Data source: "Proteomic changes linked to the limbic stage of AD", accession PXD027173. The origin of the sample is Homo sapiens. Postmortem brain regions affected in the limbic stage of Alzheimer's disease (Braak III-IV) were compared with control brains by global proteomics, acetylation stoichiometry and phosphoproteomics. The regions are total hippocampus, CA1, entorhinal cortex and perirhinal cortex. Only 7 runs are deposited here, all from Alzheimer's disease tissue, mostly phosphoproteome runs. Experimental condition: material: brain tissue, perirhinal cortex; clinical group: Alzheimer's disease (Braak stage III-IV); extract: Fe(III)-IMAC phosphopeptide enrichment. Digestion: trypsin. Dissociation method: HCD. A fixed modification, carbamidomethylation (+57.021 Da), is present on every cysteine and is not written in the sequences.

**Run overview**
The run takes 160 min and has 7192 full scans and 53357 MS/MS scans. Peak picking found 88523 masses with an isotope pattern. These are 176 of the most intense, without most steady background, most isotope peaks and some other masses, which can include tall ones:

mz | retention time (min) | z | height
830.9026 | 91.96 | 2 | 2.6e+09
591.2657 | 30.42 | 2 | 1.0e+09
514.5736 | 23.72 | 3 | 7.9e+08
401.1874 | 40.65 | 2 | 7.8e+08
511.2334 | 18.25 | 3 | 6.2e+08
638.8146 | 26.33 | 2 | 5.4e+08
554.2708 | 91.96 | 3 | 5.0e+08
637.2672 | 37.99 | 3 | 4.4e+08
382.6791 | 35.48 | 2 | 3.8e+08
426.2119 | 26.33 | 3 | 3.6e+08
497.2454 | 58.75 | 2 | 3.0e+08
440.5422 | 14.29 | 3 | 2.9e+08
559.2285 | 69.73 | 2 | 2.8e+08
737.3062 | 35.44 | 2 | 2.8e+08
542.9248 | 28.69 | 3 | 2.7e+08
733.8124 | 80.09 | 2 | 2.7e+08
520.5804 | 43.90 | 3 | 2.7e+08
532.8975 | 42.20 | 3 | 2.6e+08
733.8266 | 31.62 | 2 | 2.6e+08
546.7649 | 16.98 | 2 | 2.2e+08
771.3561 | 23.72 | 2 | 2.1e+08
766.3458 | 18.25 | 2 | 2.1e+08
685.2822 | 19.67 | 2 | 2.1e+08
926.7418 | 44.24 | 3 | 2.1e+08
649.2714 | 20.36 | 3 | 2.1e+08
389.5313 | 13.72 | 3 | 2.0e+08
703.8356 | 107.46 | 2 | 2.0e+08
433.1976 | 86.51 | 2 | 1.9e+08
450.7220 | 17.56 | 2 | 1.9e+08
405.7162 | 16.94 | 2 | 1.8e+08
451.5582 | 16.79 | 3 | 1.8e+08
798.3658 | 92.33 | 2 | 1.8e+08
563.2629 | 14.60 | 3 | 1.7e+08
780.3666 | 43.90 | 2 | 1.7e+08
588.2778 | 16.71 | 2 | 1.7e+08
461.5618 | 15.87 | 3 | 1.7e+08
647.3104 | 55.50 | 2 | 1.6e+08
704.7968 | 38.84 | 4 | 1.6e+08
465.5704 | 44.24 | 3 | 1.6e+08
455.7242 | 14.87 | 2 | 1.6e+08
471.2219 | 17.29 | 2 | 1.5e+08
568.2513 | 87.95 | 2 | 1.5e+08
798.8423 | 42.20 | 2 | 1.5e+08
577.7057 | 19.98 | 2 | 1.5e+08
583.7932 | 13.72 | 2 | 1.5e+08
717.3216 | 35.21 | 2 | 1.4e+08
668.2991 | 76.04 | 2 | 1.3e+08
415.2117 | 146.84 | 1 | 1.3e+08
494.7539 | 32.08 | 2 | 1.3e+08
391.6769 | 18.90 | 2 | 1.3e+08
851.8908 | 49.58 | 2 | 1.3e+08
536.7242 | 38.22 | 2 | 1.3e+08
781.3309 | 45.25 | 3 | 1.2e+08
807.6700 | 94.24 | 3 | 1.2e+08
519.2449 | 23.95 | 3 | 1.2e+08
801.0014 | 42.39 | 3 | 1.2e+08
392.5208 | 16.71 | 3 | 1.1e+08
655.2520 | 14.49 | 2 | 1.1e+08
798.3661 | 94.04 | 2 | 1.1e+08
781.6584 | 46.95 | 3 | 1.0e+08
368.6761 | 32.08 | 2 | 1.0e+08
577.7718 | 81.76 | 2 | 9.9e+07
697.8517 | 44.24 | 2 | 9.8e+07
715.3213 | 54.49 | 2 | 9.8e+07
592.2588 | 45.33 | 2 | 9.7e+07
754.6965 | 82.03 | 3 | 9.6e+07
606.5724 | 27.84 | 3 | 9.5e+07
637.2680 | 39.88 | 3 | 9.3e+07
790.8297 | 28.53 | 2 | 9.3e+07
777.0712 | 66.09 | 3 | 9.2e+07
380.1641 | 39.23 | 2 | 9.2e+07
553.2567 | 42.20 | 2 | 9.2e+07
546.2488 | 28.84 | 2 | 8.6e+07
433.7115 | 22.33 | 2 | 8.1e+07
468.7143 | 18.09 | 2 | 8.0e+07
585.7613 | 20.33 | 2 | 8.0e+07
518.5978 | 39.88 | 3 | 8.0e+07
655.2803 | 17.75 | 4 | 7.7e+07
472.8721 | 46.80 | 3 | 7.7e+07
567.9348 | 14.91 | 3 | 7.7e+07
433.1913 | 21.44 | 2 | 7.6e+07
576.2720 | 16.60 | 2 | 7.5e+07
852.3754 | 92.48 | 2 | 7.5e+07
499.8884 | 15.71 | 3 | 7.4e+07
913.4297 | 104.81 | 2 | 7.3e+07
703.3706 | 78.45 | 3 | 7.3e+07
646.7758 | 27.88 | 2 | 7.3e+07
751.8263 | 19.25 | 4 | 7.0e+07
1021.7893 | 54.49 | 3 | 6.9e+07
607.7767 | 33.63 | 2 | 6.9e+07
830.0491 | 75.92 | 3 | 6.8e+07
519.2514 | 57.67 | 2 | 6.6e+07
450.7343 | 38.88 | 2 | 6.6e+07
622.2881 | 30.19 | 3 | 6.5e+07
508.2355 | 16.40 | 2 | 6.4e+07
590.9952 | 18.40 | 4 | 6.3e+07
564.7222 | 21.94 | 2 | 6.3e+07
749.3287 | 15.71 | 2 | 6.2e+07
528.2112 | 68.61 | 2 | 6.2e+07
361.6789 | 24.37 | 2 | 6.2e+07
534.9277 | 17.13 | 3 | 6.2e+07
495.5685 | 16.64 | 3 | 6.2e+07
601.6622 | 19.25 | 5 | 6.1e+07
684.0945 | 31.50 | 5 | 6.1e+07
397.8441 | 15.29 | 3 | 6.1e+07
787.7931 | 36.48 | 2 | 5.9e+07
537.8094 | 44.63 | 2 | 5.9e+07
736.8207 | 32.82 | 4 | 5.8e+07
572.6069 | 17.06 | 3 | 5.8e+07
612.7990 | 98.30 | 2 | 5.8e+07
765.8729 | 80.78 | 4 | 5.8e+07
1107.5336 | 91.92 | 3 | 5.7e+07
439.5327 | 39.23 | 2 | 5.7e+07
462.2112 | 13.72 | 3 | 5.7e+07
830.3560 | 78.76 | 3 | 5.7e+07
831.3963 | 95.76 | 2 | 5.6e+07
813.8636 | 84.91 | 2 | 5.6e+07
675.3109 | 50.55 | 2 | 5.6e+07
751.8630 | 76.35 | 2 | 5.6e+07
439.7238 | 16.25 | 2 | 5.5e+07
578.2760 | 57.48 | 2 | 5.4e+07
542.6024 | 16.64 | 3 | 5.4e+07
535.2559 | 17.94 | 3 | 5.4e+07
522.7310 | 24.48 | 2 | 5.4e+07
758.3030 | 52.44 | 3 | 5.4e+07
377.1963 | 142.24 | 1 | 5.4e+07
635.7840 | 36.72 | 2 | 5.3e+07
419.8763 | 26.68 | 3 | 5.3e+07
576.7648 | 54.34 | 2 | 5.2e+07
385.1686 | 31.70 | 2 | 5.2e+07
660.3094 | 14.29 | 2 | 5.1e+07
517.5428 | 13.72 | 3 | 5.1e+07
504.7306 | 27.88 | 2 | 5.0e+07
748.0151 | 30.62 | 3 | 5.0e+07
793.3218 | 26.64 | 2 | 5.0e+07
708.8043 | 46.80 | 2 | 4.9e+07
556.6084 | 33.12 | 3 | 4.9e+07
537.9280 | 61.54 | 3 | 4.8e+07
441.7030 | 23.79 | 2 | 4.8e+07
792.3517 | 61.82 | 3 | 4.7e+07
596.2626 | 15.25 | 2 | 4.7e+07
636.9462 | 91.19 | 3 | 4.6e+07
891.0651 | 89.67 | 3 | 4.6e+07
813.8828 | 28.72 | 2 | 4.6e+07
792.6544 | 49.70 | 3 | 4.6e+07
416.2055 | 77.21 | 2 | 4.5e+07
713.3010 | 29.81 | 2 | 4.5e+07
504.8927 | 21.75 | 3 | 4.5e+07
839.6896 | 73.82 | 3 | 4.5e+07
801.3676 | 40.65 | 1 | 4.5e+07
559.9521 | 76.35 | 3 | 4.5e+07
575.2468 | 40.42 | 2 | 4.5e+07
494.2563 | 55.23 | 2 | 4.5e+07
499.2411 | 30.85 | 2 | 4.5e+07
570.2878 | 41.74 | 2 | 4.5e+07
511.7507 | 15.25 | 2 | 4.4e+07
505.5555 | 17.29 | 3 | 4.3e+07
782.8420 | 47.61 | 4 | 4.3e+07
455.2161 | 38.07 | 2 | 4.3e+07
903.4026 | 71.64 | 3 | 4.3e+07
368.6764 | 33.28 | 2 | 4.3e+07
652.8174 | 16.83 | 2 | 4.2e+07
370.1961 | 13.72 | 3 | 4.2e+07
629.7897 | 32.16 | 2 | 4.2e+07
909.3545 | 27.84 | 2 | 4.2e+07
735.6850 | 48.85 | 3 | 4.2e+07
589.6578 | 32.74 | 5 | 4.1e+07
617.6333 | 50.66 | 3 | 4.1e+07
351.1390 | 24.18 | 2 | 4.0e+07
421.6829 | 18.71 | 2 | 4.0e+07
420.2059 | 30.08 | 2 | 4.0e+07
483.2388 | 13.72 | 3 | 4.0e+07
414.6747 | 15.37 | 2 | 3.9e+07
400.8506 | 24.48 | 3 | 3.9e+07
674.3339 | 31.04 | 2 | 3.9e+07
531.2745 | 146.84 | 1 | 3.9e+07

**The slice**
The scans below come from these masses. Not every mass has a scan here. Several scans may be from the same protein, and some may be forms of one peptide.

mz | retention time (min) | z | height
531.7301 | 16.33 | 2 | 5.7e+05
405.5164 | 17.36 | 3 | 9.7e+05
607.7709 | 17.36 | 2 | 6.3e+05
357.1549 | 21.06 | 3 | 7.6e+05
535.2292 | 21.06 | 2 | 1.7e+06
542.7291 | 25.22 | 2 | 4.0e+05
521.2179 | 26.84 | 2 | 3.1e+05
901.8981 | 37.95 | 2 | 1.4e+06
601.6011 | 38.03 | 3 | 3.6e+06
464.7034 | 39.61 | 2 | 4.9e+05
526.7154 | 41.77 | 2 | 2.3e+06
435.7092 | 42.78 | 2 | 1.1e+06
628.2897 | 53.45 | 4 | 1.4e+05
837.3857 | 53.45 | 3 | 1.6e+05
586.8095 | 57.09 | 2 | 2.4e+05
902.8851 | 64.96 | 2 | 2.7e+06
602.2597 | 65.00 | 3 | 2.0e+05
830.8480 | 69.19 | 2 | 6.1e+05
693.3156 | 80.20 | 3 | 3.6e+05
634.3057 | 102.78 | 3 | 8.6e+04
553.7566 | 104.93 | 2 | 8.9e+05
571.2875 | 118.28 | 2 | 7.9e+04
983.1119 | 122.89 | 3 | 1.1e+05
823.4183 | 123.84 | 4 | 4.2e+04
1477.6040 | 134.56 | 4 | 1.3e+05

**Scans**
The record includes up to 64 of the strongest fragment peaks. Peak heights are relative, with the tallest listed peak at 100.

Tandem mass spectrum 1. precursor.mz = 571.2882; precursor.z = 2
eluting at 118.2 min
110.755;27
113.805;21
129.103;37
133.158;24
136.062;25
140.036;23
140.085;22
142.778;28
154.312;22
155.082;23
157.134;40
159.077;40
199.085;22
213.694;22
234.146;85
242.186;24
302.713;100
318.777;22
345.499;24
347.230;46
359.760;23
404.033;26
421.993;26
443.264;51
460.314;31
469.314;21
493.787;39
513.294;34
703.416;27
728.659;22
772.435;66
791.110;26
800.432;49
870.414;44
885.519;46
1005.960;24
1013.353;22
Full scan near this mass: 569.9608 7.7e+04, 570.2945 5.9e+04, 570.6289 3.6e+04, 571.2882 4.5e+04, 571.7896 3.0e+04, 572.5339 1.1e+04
Match: GTLS(+79.97)GWILSK
Probability correct: 99%
Peak assignments: 234.146 is y2 +SK, 347.230 is y3 +L, 460.314 is y4 +I, 703.416 is y6 +GW, 870.414 is y7 +S(+79.97), 159.077 is b2 +GT, 129.103 is y1-H2O, 772.435 is y7-H3PO4, 885.519 is y8-H3PO4, 443.264 is y8-H3PO4++, 493.787 is y9-H3PO4++

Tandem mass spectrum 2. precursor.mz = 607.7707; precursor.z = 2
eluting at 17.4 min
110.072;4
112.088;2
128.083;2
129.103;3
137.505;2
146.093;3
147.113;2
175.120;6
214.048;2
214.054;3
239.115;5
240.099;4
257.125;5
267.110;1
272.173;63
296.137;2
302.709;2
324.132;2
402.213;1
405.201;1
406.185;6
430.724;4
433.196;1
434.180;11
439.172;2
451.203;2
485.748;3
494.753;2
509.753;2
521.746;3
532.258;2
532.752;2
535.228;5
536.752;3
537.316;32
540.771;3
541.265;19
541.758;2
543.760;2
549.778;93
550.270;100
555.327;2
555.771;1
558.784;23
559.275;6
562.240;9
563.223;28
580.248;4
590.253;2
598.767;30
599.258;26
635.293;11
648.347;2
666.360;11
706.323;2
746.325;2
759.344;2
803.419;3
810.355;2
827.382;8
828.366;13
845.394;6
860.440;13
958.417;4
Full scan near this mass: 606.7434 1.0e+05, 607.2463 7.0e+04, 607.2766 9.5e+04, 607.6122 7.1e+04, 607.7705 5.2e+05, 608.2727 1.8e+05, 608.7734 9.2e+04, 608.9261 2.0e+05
Match: QQGHEPVS(+79.97)PR
Probability correct: 99%
Peak assignments: 175.120 is y1 +R, 272.173 is y2 +P, 439.172 is y3 +S(+79.97), 635.293 is y5 +PV, 958.417 is y8 +GHE, 257.125 is b2 +QQ, 451.203 is b4 +GH, 580.248 is b5 +E, 537.316 is y5-H3PO4, 666.360 is y6-H3PO4, 746.325 is y6-H2O, 803.419 is y7-H3PO4, 402.213 is y7-H3PO4++, 860.440 is y8-H3PO4, 430.724 is y8-H3PO4++, 494.753 is y9-H3PO4++, 535.228 is y9-NH3++, 239.115 is b2-H2O, 240.099 is b2-NH3, 296.137 is b3-H2O, 433.196 is b4-H2O, 434.180 is b4-NH3, 562.240 is b5-H2O, 563.223 is b5-NH3, 759.344 is b7-NH3, 845.394 is b8-H3PO4, 558.784 is precursor-H3PO4++, 598.767 is precursor-H2O++, 599.258 is precursor-NH3++, 267.110 is int HE, 324.132 is int GHE, 110.072 is Imm-H, 112.088 is Imm-R-NH3

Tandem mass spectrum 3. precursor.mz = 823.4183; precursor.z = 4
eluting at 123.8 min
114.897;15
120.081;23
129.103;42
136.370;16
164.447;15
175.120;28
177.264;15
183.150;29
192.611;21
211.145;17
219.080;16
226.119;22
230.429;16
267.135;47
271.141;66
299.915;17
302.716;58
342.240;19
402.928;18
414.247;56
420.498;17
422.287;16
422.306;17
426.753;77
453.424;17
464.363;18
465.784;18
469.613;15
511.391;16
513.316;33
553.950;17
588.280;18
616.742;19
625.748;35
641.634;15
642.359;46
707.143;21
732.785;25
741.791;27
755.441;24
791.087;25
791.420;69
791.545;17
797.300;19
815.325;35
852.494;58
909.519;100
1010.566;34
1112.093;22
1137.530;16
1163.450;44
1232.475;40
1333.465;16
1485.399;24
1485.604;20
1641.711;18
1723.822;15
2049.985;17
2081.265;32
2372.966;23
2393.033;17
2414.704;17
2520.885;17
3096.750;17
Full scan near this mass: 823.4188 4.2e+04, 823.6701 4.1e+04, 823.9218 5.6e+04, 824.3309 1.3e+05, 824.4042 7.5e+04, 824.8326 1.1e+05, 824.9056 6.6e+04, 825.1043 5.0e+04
Match: GVNIGGAGS(+79.97)YIYEKPLAEGPQVTGPIEVPAAR
Probability correct: 65%
Next best: GVNIGGAGSY(+79.97)IYEKPLAEGPQVTGPIEVPAAR (15%); GVNIGGAGSYIY(+79.97)EKPLAEGPQVTGPIEVPAAR (10%)
The doubt is over which residue is modified.
Peak assignments, taking the likeliest candidate: 175.120 is y1 +R, 414.247 is y4 +PAA, 513.316 is y5 +V, 642.359 is y6 +E, 755.441 is y7 +I, 852.494 is y8 +P, 426.753 is y8++, 909.519 is y9 +G, 1010.566 is y10 +T, 271.141 is b3 +GVN, 129.103 is a2

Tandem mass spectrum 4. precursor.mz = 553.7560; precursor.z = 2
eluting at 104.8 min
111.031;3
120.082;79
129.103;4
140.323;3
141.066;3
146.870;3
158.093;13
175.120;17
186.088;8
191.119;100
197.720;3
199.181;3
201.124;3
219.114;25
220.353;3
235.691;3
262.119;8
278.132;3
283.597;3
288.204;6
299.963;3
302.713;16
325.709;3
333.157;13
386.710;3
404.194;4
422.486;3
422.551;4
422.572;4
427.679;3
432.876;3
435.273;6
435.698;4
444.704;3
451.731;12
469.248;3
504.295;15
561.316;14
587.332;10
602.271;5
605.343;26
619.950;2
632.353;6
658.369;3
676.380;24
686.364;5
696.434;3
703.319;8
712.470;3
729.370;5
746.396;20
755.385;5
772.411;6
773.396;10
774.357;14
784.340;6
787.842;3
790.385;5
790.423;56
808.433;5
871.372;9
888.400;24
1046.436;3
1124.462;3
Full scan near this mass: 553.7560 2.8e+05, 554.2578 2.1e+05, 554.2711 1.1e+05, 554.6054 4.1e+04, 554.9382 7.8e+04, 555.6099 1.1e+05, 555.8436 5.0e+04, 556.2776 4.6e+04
Match: AFNATS(+79.97)FLR
Probability correct: 99%
Peak assignments: 175.120 is y1 +R, 288.204 is y2 +L, 435.273 is y3 +F, 602.271 is y4 +S(+79.97), 703.319 is y5 +T, 774.357 is y6 +A, 888.400 is y7 +N, 444.704 is y7++, 219.114 is b2 +AF, 333.157 is b3 +N, 404.194 is b4 +A, 158.093 is y1-NH3, 504.295 is y4-H3PO4, 605.343 is y5-H3PO4, 676.380 is y6-H3PO4, 790.423 is y7-H3PO4, 871.372 is y7-NH3, 435.698 is y7-H2O++, 469.248 is y8-H3PO4++, 191.119 is a2, 186.088 is int NA, 262.119 is int FN, 120.082 is Imm-F

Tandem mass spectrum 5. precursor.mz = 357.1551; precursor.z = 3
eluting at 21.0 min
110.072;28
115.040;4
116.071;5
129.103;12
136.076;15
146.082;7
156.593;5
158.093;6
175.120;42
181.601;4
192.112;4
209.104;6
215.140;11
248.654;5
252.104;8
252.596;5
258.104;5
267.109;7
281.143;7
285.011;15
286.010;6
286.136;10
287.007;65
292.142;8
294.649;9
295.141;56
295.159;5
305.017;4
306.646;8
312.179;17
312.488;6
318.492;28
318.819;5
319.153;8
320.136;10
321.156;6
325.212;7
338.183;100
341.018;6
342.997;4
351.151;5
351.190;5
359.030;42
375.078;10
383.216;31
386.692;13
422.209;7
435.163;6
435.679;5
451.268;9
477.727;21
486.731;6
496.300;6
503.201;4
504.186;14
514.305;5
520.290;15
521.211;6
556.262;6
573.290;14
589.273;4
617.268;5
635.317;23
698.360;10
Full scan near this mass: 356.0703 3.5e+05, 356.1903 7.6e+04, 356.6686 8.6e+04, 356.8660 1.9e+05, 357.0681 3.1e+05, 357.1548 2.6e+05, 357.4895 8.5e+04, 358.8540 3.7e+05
Match: QAHDS(+79.97)LYR
Probability correct: 99%
Peak assignments: 175.120 is y1 +R, 338.183 is y2 +Y, 451.268 is y3 +L, 435.679 is y6++ +HDS(+79.97), 158.093 is y1-NH3, 321.156 is y2-NH3, 520.290 is y4-H3PO4, 635.317 is y5-H3PO4, 386.692 is y6-H3PO4++, 422.209 is y7-H3PO4++, 319.153 is b3-H2O, 320.136 is b3-NH3, 435.163 is b4-NH3, 521.211 is b5-H3PO4, 351.151 is precursor-H2O+++, 110.072 is Imm-H, 136.076 is Imm-Y
Probable co-eluting peptide: KELSDIAHR (3+, m/z 356.87): 312.179 is y2, 383.216 is y3, 496.300 is y4, 573.290 is b5, 698.360 is y6

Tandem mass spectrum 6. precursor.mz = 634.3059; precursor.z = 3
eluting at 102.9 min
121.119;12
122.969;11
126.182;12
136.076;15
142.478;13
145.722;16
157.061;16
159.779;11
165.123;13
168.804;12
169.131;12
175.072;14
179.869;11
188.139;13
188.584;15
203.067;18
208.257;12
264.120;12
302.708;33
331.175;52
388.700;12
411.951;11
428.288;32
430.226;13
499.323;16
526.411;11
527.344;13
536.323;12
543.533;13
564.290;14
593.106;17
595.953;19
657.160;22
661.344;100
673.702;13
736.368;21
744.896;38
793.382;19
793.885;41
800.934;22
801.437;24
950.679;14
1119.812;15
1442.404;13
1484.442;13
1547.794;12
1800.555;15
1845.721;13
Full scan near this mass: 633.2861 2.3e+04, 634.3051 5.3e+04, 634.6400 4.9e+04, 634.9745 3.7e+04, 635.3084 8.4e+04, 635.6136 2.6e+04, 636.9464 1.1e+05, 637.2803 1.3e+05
Match: SDLDYIRS(+79.97)PLPFQNR
Probability correct: 90%
Peak assignments: 564.290 is y4, 661.344 is y5 +P, 331.175 is y5++, 793.382 is y12++, 203.067 is b2 +SD, 800.934 is y13-H3PO4++, 175.072 is a2, 136.076 is Imm-Y, 801.437 is y13-H3PO4++ iso1

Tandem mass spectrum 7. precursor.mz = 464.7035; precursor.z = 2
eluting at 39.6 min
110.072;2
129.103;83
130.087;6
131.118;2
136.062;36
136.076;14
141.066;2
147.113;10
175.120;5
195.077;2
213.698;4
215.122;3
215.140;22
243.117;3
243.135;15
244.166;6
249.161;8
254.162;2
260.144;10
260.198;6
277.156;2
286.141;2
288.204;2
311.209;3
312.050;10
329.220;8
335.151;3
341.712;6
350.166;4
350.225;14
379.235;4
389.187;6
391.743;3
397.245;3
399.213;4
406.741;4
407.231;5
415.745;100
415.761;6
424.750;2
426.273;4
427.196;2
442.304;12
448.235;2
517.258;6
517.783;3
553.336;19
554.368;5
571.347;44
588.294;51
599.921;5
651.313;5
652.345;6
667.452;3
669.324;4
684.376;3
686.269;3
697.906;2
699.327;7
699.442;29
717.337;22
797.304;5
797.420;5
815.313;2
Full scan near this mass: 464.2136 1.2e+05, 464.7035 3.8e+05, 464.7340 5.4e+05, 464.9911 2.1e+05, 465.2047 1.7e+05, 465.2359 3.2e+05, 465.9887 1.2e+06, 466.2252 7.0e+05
Match: IEAS(+79.97)LCR
Probability correct: 99%
Peak assignments: 175.120 is y1 +R, 335.151 is y2 +C, 448.235 is y3 +L, 686.269 is y5 +AS(+79.97), 815.313 is y6 +E, 243.135 is b2 +IE, 517.258 is y4-H3PO4, 588.294 is y5-H3PO4, 717.337 is y6-H3PO4, 797.304 is y6-H2O, 215.140 is a2

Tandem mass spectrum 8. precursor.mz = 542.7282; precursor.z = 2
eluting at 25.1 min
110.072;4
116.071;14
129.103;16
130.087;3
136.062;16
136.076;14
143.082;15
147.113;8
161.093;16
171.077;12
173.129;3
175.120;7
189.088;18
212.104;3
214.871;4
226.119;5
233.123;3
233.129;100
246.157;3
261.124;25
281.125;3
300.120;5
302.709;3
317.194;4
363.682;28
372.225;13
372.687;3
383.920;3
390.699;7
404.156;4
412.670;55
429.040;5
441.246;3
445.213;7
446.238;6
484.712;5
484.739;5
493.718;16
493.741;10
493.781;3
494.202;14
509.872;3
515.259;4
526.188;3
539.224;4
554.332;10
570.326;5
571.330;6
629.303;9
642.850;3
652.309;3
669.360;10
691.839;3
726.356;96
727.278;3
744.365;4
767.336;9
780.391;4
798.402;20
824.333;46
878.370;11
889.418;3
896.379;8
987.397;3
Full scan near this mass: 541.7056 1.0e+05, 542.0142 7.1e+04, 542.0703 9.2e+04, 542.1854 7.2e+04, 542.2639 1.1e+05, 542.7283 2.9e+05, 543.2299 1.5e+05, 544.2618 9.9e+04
Match: PYPNS(+79.97)EAAR
Probability correct: 99%
Peak assignments: 175.120 is y1 +R, 246.157 is y2 +A, 317.194 is y3 +A, 446.238 is y4 +E, 727.278 is y6 +NS(+79.97), 824.333 is y7 +P, 412.670 is y7++, 987.397 is y8 +Y, 494.202 is y8++, 261.124 is b2 +PY, 515.259 is y5-H3PO4, 629.303 is y6-H3PO4, 726.356 is y7-H3PO4, 363.682 is y7-H3PO4++, 404.156 is y7-NH3++, 889.418 is y8-H3PO4, 445.213 is y8-H3PO4++, 233.129 is a2, 493.741 is precursor-H3PO4++, 143.082 is int AA, 212.104 is int PN, 136.076 is Imm-Y

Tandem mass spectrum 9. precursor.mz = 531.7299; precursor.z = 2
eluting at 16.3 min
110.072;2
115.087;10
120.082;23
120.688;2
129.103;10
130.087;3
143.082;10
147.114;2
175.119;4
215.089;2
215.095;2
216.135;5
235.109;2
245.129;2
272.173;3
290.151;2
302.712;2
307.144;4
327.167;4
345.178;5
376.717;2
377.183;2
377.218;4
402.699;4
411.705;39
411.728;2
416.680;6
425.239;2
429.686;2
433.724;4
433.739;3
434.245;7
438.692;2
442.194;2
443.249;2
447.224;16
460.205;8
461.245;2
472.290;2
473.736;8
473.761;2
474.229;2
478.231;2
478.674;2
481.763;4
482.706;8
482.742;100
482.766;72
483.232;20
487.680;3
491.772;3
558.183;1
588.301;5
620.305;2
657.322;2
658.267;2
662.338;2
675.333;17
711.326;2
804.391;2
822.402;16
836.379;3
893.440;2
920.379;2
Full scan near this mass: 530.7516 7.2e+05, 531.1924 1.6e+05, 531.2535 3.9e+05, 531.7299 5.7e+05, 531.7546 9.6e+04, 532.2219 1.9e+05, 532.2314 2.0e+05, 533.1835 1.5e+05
Match: AAFSKDES(+79.97)K
Probability correct: 99%
Peak assignments: 147.114 is y1 +K, 558.183 is y4 +DES(+79.97), 920.379 is y7 +FSK, 143.082 is b2 +AA, 290.151 is b3 +F, 377.183 is b4 +S, 620.305 is b6 +KD, 129.103 is y1-H2O, 130.087 is y1-NH3, 216.135 is y2-H3PO4, 345.178 is y3-H3PO4, 460.205 is y4-H3PO4, 588.301 is y5-H3PO4, 675.333 is y6-H3PO4, 822.402 is y7-H3PO4, 411.705 is y7-H3PO4++, 893.440 is y8-H3PO4, 447.224 is y8-H3PO4++, 115.087 is a2, 482.742 is precursor-H3PO4++, 235.109 is int FS, 434.245 is int AFSK, 478.231 is int FSKD, 120.082 is Imm-F

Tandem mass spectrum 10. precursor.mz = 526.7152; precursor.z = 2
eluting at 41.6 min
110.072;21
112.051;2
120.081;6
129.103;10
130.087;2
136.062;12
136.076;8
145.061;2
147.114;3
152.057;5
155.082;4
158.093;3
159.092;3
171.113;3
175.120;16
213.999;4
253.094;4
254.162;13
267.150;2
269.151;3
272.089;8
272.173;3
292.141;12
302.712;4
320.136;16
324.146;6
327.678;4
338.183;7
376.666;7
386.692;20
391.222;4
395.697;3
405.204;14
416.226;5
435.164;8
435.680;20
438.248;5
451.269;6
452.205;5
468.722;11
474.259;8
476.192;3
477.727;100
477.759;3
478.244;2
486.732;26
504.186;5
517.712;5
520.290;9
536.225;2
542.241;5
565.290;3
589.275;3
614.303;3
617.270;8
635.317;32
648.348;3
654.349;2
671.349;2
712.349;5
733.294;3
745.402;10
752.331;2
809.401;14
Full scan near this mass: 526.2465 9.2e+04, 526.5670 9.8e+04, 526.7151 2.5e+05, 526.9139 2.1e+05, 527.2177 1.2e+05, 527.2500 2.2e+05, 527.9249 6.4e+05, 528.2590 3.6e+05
Relative to scan 5, this peptide measures about 17.03 Da lighter. Recurring here: that scan's y1, y2, y3 and y6++.
Match: (-17.03)-QAHDS(+79.97)LYR
Probability correct: 99%
Peak assignments: 175.120 is y1 +R, 338.183 is y2 +Y, 451.269 is y3 +L, 733.294 is y5 +DS(+79.97), 435.680 is y6++ +H, 320.136 is b3 +(-17.03)-QAH, 435.164 is b4 +D, 158.093 is y1-NH3, 520.290 is y4-H3PO4, 635.317 is y5-H3PO4, 386.692 is y6-H3PO4++, 504.186 is b5-H3PO4, 617.270 is b6-H3PO4, 155.082 is a2, 292.141 is a3, 477.727 is precursor-H3PO4++, 517.712 is precursor-H2O++, 253.094 is int HD, 110.072 is Imm-H, 136.076 is Imm-Y

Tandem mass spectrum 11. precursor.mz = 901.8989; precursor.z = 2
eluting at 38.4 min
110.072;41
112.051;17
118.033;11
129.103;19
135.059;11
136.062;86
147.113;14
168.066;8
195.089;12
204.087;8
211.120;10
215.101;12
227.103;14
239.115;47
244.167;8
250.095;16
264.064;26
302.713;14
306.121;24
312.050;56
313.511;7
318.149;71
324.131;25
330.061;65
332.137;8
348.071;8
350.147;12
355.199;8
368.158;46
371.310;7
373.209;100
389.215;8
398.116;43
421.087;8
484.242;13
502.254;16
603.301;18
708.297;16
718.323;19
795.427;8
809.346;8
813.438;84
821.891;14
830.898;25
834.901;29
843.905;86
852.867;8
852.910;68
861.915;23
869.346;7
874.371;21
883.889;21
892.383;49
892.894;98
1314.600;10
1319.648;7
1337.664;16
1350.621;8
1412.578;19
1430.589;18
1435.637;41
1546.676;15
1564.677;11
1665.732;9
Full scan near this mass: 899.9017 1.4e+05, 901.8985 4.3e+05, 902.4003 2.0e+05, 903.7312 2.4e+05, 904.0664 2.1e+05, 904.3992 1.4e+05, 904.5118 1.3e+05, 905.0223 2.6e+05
Match: HTEPNETT(+79.97)PLTEPEK
Probability correct: 95%
Peak assignments: 147.113 is y1 +K, 373.209 is y3 +PE, 502.254 is y4 +E, 603.301 is y5 +T, 813.438 is y7 +PL, 1435.637 is y12, 718.323 is y12++, 1564.677 is y13 +E, 1665.732 is y14 +T, 239.115 is b2 +HT, 368.158 is b3 +E, 708.297 is b6 +PNE, 809.346 is b7 +T, 1430.589 is b12, 129.103 is y1-H2O, 355.199 is y3-H2O, 484.242 is y4-H2O, 795.427 is y7-H2O, 1337.664 is y12-H3PO4, 1546.676 is y13-H2O, 350.147 is b3-H2O, 892.383 is b8-H3PO4, 1412.578 is b12-H2O, 211.120 is a2, 852.910 is precursor-H3PO4++, 892.894 is precursor-H2O++, 227.103 is int EP, 110.072 is Imm-H

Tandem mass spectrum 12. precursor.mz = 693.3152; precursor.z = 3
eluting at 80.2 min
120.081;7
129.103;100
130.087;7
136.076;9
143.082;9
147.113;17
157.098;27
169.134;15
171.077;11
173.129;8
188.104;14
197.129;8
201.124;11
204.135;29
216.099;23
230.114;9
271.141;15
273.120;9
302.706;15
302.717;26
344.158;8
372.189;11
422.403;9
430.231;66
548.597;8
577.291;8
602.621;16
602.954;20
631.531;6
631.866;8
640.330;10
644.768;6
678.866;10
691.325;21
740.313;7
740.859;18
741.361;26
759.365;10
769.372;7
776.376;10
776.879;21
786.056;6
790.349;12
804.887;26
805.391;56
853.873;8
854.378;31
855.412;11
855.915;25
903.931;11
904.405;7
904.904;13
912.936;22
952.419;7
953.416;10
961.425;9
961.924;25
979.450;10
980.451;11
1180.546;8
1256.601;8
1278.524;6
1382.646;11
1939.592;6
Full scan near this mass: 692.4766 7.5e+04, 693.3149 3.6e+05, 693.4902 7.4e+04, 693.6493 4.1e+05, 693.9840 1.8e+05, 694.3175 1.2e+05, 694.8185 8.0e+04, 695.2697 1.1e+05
Match: GVNTGAVGS(+79.97)YIYDRDPEGK
Probability correct: 99%
Peak assignments: 147.113 is y1 +K, 204.135 is y2 +G, 430.231 is y4 +PE, 979.450 is y8, 740.313 is y12++, 853.873 is y15++ +GAV, 904.405 is y16++ +T, 961.425 is y17++ +N, 157.098 is b2 +GV, 271.141 is b3 +N, 372.189 is b4 +T, 130.087 is y1-NH3, 691.325 is y12-H3PO4++, 740.859 is y13-H3PO4++, 776.376 is y14-H3PO4++, 804.887 is y15-H3PO4++, 855.412 is y16-H3PO4++, 952.419 is y17-H2O++, 129.103 is a2, 188.104 is int NT-CO, 216.099 is int NT, 230.114 is int TGA, 273.120 is int NTG, 344.158 is int NTGA, 136.076 is Imm-Y, 741.361 is y13-H3PO4++ iso1, 904.904 is y16++ iso1, 980.451 is y8 iso1

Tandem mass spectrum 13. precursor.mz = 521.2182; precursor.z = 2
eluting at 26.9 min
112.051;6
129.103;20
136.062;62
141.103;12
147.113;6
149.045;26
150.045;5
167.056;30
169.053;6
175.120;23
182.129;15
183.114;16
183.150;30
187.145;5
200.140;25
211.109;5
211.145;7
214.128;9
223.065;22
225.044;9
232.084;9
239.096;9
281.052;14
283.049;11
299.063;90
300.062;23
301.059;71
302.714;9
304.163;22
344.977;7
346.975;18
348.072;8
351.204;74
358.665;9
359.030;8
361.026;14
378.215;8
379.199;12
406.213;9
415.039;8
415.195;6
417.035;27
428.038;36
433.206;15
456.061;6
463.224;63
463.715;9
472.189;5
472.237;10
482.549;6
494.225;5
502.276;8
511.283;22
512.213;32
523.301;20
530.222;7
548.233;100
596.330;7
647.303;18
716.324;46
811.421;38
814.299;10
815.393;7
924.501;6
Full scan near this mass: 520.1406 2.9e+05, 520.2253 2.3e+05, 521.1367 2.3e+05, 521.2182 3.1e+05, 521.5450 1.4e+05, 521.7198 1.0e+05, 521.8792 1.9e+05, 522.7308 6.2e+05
Match: QVS(+79.97)VDEER
Probability correct: 99%
Peak assignments: 175.120 is y1 +R, 304.163 is y2 +E, 433.206 is y3 +E, 548.233 is y4 +D, 647.303 is y5 +V, 814.299 is y6 +S(+79.97), 415.195 is y3-H2O, 530.222 is y4-H2O, 716.324 is y6-H3PO4, 358.665 is y6-H3PO4++, 815.393 is y7-H3PO4, 211.109 is b2-NH3, 200.140 is a2, 512.213 is precursor-H2O++

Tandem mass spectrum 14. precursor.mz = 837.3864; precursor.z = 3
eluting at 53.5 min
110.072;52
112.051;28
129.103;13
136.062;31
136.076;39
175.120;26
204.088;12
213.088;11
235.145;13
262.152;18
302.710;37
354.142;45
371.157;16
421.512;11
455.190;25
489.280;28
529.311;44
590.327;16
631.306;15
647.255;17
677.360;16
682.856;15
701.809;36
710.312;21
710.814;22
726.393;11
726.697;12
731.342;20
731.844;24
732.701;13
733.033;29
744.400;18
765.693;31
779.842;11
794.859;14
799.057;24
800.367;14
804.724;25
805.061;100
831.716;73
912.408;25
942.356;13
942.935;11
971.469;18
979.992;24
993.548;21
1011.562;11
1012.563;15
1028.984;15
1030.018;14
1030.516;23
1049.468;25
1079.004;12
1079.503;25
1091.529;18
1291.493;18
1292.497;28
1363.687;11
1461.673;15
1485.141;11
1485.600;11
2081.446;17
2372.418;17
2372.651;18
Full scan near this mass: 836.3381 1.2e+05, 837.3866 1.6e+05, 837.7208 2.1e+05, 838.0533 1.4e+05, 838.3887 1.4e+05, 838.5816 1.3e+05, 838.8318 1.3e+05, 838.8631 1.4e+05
Match: SEHTN(+0.98)GTALHPDAS(+79.97)PAVAGSPAVSR
Probability correct: 90%
Peak assignments: 175.120 is y1 +R, 262.152 is y2 +S, 529.311 is y5 +PAV, 744.400 is y8 +AGS, 1011.562 is y11 +PAV, 1461.673 is y15, 731.342 is y15++, 1079.004 is y22++, 354.142 is b3 +SEH, 455.190 is b4 +T, 912.408 is b9, 1049.468 is b10 +H, 726.393 is y8-H2O, 993.548 is y11-H2O, 1030.018 is y22-H3PO4++, 804.724 is precursor-H3PO4+++, 831.716 is precursor-NH3+++, 110.072 is Imm-H, 731.844 is y15++ iso1, 1030.516 is y22-H3PO4++ iso1, 1079.503 is y22++ iso1

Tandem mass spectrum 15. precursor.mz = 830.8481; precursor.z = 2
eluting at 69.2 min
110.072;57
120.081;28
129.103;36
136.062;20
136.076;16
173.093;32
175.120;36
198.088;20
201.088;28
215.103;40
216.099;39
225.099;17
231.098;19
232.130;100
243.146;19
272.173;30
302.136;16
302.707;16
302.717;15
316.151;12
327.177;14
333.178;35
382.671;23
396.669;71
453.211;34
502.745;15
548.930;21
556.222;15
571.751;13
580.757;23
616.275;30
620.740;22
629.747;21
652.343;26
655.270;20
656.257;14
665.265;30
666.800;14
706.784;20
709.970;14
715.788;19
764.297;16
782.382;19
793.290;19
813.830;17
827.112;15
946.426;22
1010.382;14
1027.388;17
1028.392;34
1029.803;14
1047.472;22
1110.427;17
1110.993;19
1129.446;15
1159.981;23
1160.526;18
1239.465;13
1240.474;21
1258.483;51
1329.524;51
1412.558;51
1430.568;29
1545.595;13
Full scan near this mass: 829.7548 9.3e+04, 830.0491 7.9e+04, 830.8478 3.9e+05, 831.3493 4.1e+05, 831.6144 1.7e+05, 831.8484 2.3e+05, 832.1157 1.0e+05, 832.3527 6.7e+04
Match: KNS(+79.97)GPNDSFTEATNV
Probability correct: 80%
Next best: KNSGPNDS(+79.97)FTEATNV (10%)
The doubt is over which residue is modified.
Peak assignments, taking the likeliest candidate: 232.130 is y2 +NV, 333.178 is y3 +T, 243.146 is b2 +KN, 793.290 is b7, 1027.388 is b9 +SF, 215.103 is y2-NH3, 316.151 is y3-NH3, 1110.427 is b10-H2O, 1239.465 is b11-H2O, 302.136 is int TEA, 120.081 is Imm-F

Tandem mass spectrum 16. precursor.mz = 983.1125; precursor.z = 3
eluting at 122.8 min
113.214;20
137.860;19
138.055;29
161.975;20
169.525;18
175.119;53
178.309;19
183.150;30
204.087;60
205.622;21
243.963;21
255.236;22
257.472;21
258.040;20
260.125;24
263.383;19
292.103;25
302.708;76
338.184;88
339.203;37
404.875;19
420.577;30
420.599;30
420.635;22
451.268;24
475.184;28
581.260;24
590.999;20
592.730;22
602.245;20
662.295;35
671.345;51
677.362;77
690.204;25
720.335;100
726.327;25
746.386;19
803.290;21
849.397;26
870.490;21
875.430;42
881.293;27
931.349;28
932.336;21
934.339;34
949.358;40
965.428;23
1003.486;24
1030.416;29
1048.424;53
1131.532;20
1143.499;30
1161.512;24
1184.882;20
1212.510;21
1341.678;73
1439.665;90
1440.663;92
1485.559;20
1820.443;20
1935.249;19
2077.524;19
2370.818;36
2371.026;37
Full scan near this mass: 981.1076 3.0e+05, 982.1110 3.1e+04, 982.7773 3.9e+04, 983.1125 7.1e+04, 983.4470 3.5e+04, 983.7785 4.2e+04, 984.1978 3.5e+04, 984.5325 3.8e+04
Match: QTSCDDIEVLSTGTPLQQES(+79.97)PELYR at M+1
Probability correct: 99%
Peak assignments: 175.119 is y1 +R, 338.184 is y2 +Y, 451.268 is y3 +L, 677.362 is y5 +PE, 1439.665 is y11, 720.335 is y11++, 949.358 is b8, 1048.424 is b9 +V, 1161.512 is b10 +L, 746.386 is y6-H3PO4, 875.430 is y7-H3PO4, 1003.486 is y8-H3PO4, 1341.678 is y11-H3PO4, 671.345 is y11-H3PO4++, 690.204 is b6-NH3, 803.290 is b7-NH3, 931.349 is b8-H2O, 932.336 is b8-NH3, 1030.416 is b9-H2O, 1143.499 is b10-H2O, 260.125 is int TGT, 339.203 is int PLQ, 1440.663 is y11 iso1

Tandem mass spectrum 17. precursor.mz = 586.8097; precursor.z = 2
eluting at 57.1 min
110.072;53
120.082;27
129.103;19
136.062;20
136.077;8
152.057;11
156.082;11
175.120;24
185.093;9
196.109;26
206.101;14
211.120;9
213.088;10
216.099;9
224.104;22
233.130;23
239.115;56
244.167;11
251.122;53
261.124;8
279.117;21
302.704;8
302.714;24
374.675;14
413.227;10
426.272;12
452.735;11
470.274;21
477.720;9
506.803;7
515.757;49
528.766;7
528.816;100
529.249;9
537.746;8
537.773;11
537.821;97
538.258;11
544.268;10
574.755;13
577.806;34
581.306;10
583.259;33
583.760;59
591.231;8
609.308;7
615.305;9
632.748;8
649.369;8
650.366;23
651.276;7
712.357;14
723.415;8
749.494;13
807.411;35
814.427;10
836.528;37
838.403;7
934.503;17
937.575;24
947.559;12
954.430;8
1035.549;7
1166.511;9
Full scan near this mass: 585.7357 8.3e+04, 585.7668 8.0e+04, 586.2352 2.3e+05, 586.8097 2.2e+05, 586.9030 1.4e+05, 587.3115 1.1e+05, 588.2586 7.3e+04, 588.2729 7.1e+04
Match: HTSPLIIS(+79.97)PK
Probability correct: 99%
Peak assignments: 244.167 is y2 +PK, 934.503 is y8, 1035.549 is y9 +T, 239.115 is b2 +HT, 649.369 is b6, 129.103 is y1-H2O, 426.272 is y4-H3PO4, 749.494 is y7-H3PO4, 836.528 is y8-H3PO4, 937.575 is y9-H3PO4, 211.120 is a2, 537.821 is precursor-H3PO4++, 577.806 is precursor-H2O++, 110.072 is Imm-H

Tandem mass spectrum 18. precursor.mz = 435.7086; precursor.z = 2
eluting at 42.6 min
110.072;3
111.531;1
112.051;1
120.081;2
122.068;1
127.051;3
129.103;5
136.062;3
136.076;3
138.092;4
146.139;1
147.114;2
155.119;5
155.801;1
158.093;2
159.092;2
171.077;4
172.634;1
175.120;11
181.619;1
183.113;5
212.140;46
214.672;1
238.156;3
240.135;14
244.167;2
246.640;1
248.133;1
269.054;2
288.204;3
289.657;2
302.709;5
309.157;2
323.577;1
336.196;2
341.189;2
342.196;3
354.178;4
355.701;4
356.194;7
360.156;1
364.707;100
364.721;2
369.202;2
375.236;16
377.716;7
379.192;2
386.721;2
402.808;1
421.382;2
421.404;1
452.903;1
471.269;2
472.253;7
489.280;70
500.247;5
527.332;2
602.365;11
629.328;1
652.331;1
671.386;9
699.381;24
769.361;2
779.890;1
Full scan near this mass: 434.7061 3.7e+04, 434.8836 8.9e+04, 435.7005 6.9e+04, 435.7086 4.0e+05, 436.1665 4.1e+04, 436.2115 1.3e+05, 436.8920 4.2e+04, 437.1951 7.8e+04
Match: TS(+79.97)INSLR
Probability correct: 98%
Peak assignments: 175.120 is y1 +R, 288.204 is y2 +L, 375.236 is y3 +S, 489.280 is y4 +N, 602.365 is y5 +I, 769.361 is y6 +S(+79.97), 269.054 is b2 +TS(+79.97), 158.093 is y1-NH3, 471.269 is y4-H2O, 472.253 is y4-NH3, 671.386 is y6-H3PO4, 336.196 is y6-H3PO4++, 171.077 is b2-H3PO4, 386.721 is precursor-H3PO4++

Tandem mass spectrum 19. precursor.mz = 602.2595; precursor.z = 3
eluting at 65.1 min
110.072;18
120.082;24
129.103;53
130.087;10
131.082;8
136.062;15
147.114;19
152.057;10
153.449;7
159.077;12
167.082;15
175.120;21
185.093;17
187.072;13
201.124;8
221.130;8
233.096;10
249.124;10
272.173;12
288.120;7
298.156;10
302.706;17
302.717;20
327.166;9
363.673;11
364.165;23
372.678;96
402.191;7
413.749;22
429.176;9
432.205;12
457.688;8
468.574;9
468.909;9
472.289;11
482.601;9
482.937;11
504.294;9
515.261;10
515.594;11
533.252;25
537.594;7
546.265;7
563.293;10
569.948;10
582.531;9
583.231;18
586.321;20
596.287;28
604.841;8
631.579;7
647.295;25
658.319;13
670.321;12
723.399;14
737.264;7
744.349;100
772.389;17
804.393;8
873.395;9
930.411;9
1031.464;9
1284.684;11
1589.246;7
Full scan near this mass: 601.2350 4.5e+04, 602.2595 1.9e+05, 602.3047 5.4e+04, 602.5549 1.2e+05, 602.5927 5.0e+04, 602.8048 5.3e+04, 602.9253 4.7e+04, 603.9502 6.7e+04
Match: ASS(+79.97)VTTFTGEPNTCPR
Probability correct: 55%
Next best: ASSVT(+79.97)TFTGEPNTCPR (20%); ASSVTT(+79.97)FTGEPNTCPR (15%); AS(+79.97)SVTTFTGEPNTCPR (5%)
The doubt is over which residue is modified.
Peak assignments, taking the likeliest candidate: 175.120 is y1 +R, 272.173 is y2 +P, 432.205 is y3 +C, 533.252 is y4 +T, 647.295 is y5 +N, 744.349 is y6 +P, 372.678 is y6++, 873.395 is y7 +E, 930.411 is y8 +G, 1031.464 is y9 +T, 159.077 is b2 +AS, 363.673 is y6-H2O++, 364.165 is y6-NH3++, 327.166 is b4-H3PO4, 131.082 is a2, 187.072 is int GE, 201.124 is int VT, 221.130 is int TF-CO, 249.124 is int TF, 288.120 is int TGE, 120.082 is Imm-F

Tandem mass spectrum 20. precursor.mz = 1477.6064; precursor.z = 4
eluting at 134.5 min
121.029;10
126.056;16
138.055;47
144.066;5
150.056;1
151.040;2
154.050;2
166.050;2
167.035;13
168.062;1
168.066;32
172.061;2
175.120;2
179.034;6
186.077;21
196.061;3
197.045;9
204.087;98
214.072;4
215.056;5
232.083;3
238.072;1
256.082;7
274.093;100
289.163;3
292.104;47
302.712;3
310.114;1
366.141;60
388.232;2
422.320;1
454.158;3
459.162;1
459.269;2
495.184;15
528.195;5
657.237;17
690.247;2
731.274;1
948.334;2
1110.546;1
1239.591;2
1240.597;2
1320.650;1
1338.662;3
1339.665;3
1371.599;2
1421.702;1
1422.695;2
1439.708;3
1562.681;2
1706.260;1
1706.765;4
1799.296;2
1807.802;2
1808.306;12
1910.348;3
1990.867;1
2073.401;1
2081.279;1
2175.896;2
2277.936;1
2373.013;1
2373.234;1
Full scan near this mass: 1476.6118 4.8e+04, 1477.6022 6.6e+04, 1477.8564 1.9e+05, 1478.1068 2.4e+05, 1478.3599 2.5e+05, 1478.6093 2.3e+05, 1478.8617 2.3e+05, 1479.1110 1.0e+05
Match: IYNTPSASYLEVTPDSENDFGNYN(+2495.87)CTAVNR
Probability correct: 90%
Peak assignments: 175.120 is y1 +R, 289.163 is y2 +N, 388.232 is y3 +V, 459.269 is y4 +A, 1110.546 is b10, 1239.591 is b11 +E, 1338.662 is b12 +V, 1439.708 is b13 +T, 1320.650 is b12-H2O, 1421.702 is b13-H2O, 1422.695 is b13-NH3, 138.055 is ox HexNAc fragment, 144.066 is ox HexNAc fragment, 168.066 is ox HexNAc-2H2O, 186.077 is ox HexNAc-H2O, 204.087 is ox HexNAc, 274.093 is ox NeuAc-H2O, 292.104 is ox NeuAc, 366.141 is ox HexHexNAc, 528.195 is ox Hex2HexNAc, 657.237 is ox HexHexNAcNeuAc, 1706.260 is Y0++, 1807.802 is Y1++, 1240.597 is b11 iso1, 1339.665 is b12 iso1, 1706.765 is Y0++ iso1

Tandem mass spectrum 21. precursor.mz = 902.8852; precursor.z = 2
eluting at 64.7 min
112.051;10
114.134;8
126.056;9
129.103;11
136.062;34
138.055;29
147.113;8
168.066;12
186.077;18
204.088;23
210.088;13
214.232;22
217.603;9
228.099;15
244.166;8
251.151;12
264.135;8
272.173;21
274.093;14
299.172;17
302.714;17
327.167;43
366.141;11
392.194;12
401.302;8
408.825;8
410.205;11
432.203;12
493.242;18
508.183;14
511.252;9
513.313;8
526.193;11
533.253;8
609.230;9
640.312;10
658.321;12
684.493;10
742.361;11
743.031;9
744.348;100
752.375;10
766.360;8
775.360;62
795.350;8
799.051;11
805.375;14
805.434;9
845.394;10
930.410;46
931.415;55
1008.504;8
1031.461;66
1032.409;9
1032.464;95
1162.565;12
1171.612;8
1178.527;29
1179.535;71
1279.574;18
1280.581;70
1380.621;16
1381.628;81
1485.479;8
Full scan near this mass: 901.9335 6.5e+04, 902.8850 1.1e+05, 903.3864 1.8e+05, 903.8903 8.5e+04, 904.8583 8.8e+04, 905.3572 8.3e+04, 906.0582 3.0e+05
Match: ASS(+79.97)VTTFTGEPNTCPR
Probability correct: 70%
Next best: AS(+79.97)SVTTFTGEPNTCPR (25%)
The doubt is over which residue is modified.
Peak assignments, taking the likeliest candidate: 272.173 is y2 +PR, 432.203 is y3 +C, 533.253 is y4 +T, 744.348 is y6 +PN, 930.410 is y8 +GE, 1031.461 is y9 +T, 1178.527 is y10 +F, 1279.574 is y11 +T, 1380.621 is y12 +T, 526.193 is b5, 228.099 is b3-H3PO4, 327.167 is b4-H3PO4, 508.183 is b5-H2O, 609.230 is b6-H2O

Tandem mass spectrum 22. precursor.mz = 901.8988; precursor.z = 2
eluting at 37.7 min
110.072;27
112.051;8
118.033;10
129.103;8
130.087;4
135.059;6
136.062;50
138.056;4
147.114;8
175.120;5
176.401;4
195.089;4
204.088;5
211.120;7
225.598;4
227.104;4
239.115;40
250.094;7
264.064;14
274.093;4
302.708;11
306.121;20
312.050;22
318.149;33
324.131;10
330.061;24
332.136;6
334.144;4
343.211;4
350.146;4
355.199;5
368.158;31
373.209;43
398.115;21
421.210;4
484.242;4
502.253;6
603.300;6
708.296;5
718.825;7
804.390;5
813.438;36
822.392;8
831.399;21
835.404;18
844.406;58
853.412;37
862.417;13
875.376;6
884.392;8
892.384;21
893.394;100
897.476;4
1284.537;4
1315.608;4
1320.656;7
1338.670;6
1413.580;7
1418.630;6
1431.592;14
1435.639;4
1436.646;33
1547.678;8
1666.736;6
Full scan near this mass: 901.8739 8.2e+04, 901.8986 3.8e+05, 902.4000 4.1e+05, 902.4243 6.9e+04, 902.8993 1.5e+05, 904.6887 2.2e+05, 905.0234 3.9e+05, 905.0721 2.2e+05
Same precursor as scan 11. The peaks in common include that scan's b3, b6, y1, y3, y4, y5, y7 and y12.
Match: HTEPNETT(+79.97)PLTEPEK
Probability correct: 65%
Next best: HTEPNET(+79.97)TPLTEPEK (30%)
The doubt is over which residue is modified.
Peak assignments, taking the likeliest candidate: 147.114 is y1 +K, 373.209 is y3 +PE, 502.253 is y4 +E, 603.300 is y5 +T, 813.438 is y7 +PL, 1435.639 is y12, 239.115 is b2 +HT, 368.158 is b3 +E, 708.296 is b6 +PNE, 129.103 is y1-H2O, 130.087 is y1-NH3, 355.199 is y3-H2O, 484.242 is y4-H2O, 350.146 is b3-H2O, 892.384 is b8-H3PO4, 211.120 is a2, 893.394 is precursor-NH3++, 227.104 is int EP, 110.072 is Imm-H

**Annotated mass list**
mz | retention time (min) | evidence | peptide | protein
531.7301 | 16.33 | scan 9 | AAFSKDES(+79.97)K | NCAM1
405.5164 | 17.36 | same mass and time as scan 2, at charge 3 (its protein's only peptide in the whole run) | QQGHEPVS(+79.97)PR | WAC (rests on one peptide)
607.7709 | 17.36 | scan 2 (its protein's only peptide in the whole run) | QQGHEPVS(+79.97)PR | WAC (rests on one peptide)
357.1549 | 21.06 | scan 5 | QAHDS(+79.97)LYR | TTYH3
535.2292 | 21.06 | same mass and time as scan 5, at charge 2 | QAHDS(+79.97)LYR | TTYH3
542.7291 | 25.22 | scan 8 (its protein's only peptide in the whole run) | PYPNS(+79.97)EAAR | CYC1 (rests on one peptide)
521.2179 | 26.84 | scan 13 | QVS(+79.97)VDEER | JPH3
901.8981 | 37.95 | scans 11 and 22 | HTEPNETT(+79.97)PLTEPEK | NCAM1
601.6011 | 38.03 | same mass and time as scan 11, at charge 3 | HTEPNETT(+79.97)PLTEPEK | NCAM1
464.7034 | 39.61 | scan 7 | IEAS(+79.97)LCR | GNG3
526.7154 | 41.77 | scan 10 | (-17.03)-QAHDS(+79.97)LYR | TTYH3
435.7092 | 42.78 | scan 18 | TS(+79.97)INSLR | JPH3
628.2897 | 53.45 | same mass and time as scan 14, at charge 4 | SEHTN(+0.98)GTALHPDAS(+79.97)PAVAGSPAVSR | JPH3
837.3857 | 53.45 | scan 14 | SEHTN(+0.98)GTALHPDAS(+79.97)PAVAGSPAVSR | JPH3
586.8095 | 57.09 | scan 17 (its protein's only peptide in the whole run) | HTSPLIIS(+79.97)PK | TOGARAM1 (rests on one peptide)
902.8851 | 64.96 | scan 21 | ASS(+79.97)VTTFTGEPNTCPR (site uncertain) | CRIP2
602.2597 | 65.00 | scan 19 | ASS(+79.97)VTTFTGEPNTCPR (site uncertain) | CRIP2
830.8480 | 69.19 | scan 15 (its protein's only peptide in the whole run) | KNS(+79.97)GPNDSFTEATNV (site uncertain) | NPY2R (rests on one peptide)
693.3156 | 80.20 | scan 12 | GVNTGAVGS(+79.97)YIYDRDPEGK | CRIP2
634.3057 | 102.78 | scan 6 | SDLDYIRS(+79.97)PLPFQNR | AKAP9
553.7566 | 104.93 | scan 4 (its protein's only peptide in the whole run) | AFNATS(+79.97)FLR | PNCK (rests on one peptide)
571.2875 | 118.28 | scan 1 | GTLS(+79.97)GWILSK | CANX
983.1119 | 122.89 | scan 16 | QTSCDDIEVLSTGTPLQQES(+79.97)PELYR at M+1 | JPH3
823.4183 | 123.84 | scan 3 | GVNIGGAGS(+79.97)YIYEKPLAEGPQVTGPIEVPAAR (site uncertain) | CRIP2
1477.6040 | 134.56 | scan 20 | IYNTPSASYLEVTPDSENDFGNYN(+2495.87)CTAVNR | NCAM1

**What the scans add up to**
- Scans 3, 12, 19 and 21: 3 peptides of Cysteine-rich protein 2 (CRIP2, P52943). These scans cover residues 66-97, 113-128 and 187-205 of its 208 residues.
- Scans 9, 11, 20 and 22: 3 peptides of Neural cell adhesion molecule 1 (NCAM1, P13591). These scans cover residues 465-494, 777-785 and 806-820 of its 858 residues.
- Scans 13, 14, 16 and 18: 4 peptides of Junctophilin-3 (JPH3, Q8WXH2). These scans cover residues 162-193, 438-462 and 504-511 of its 748 residues.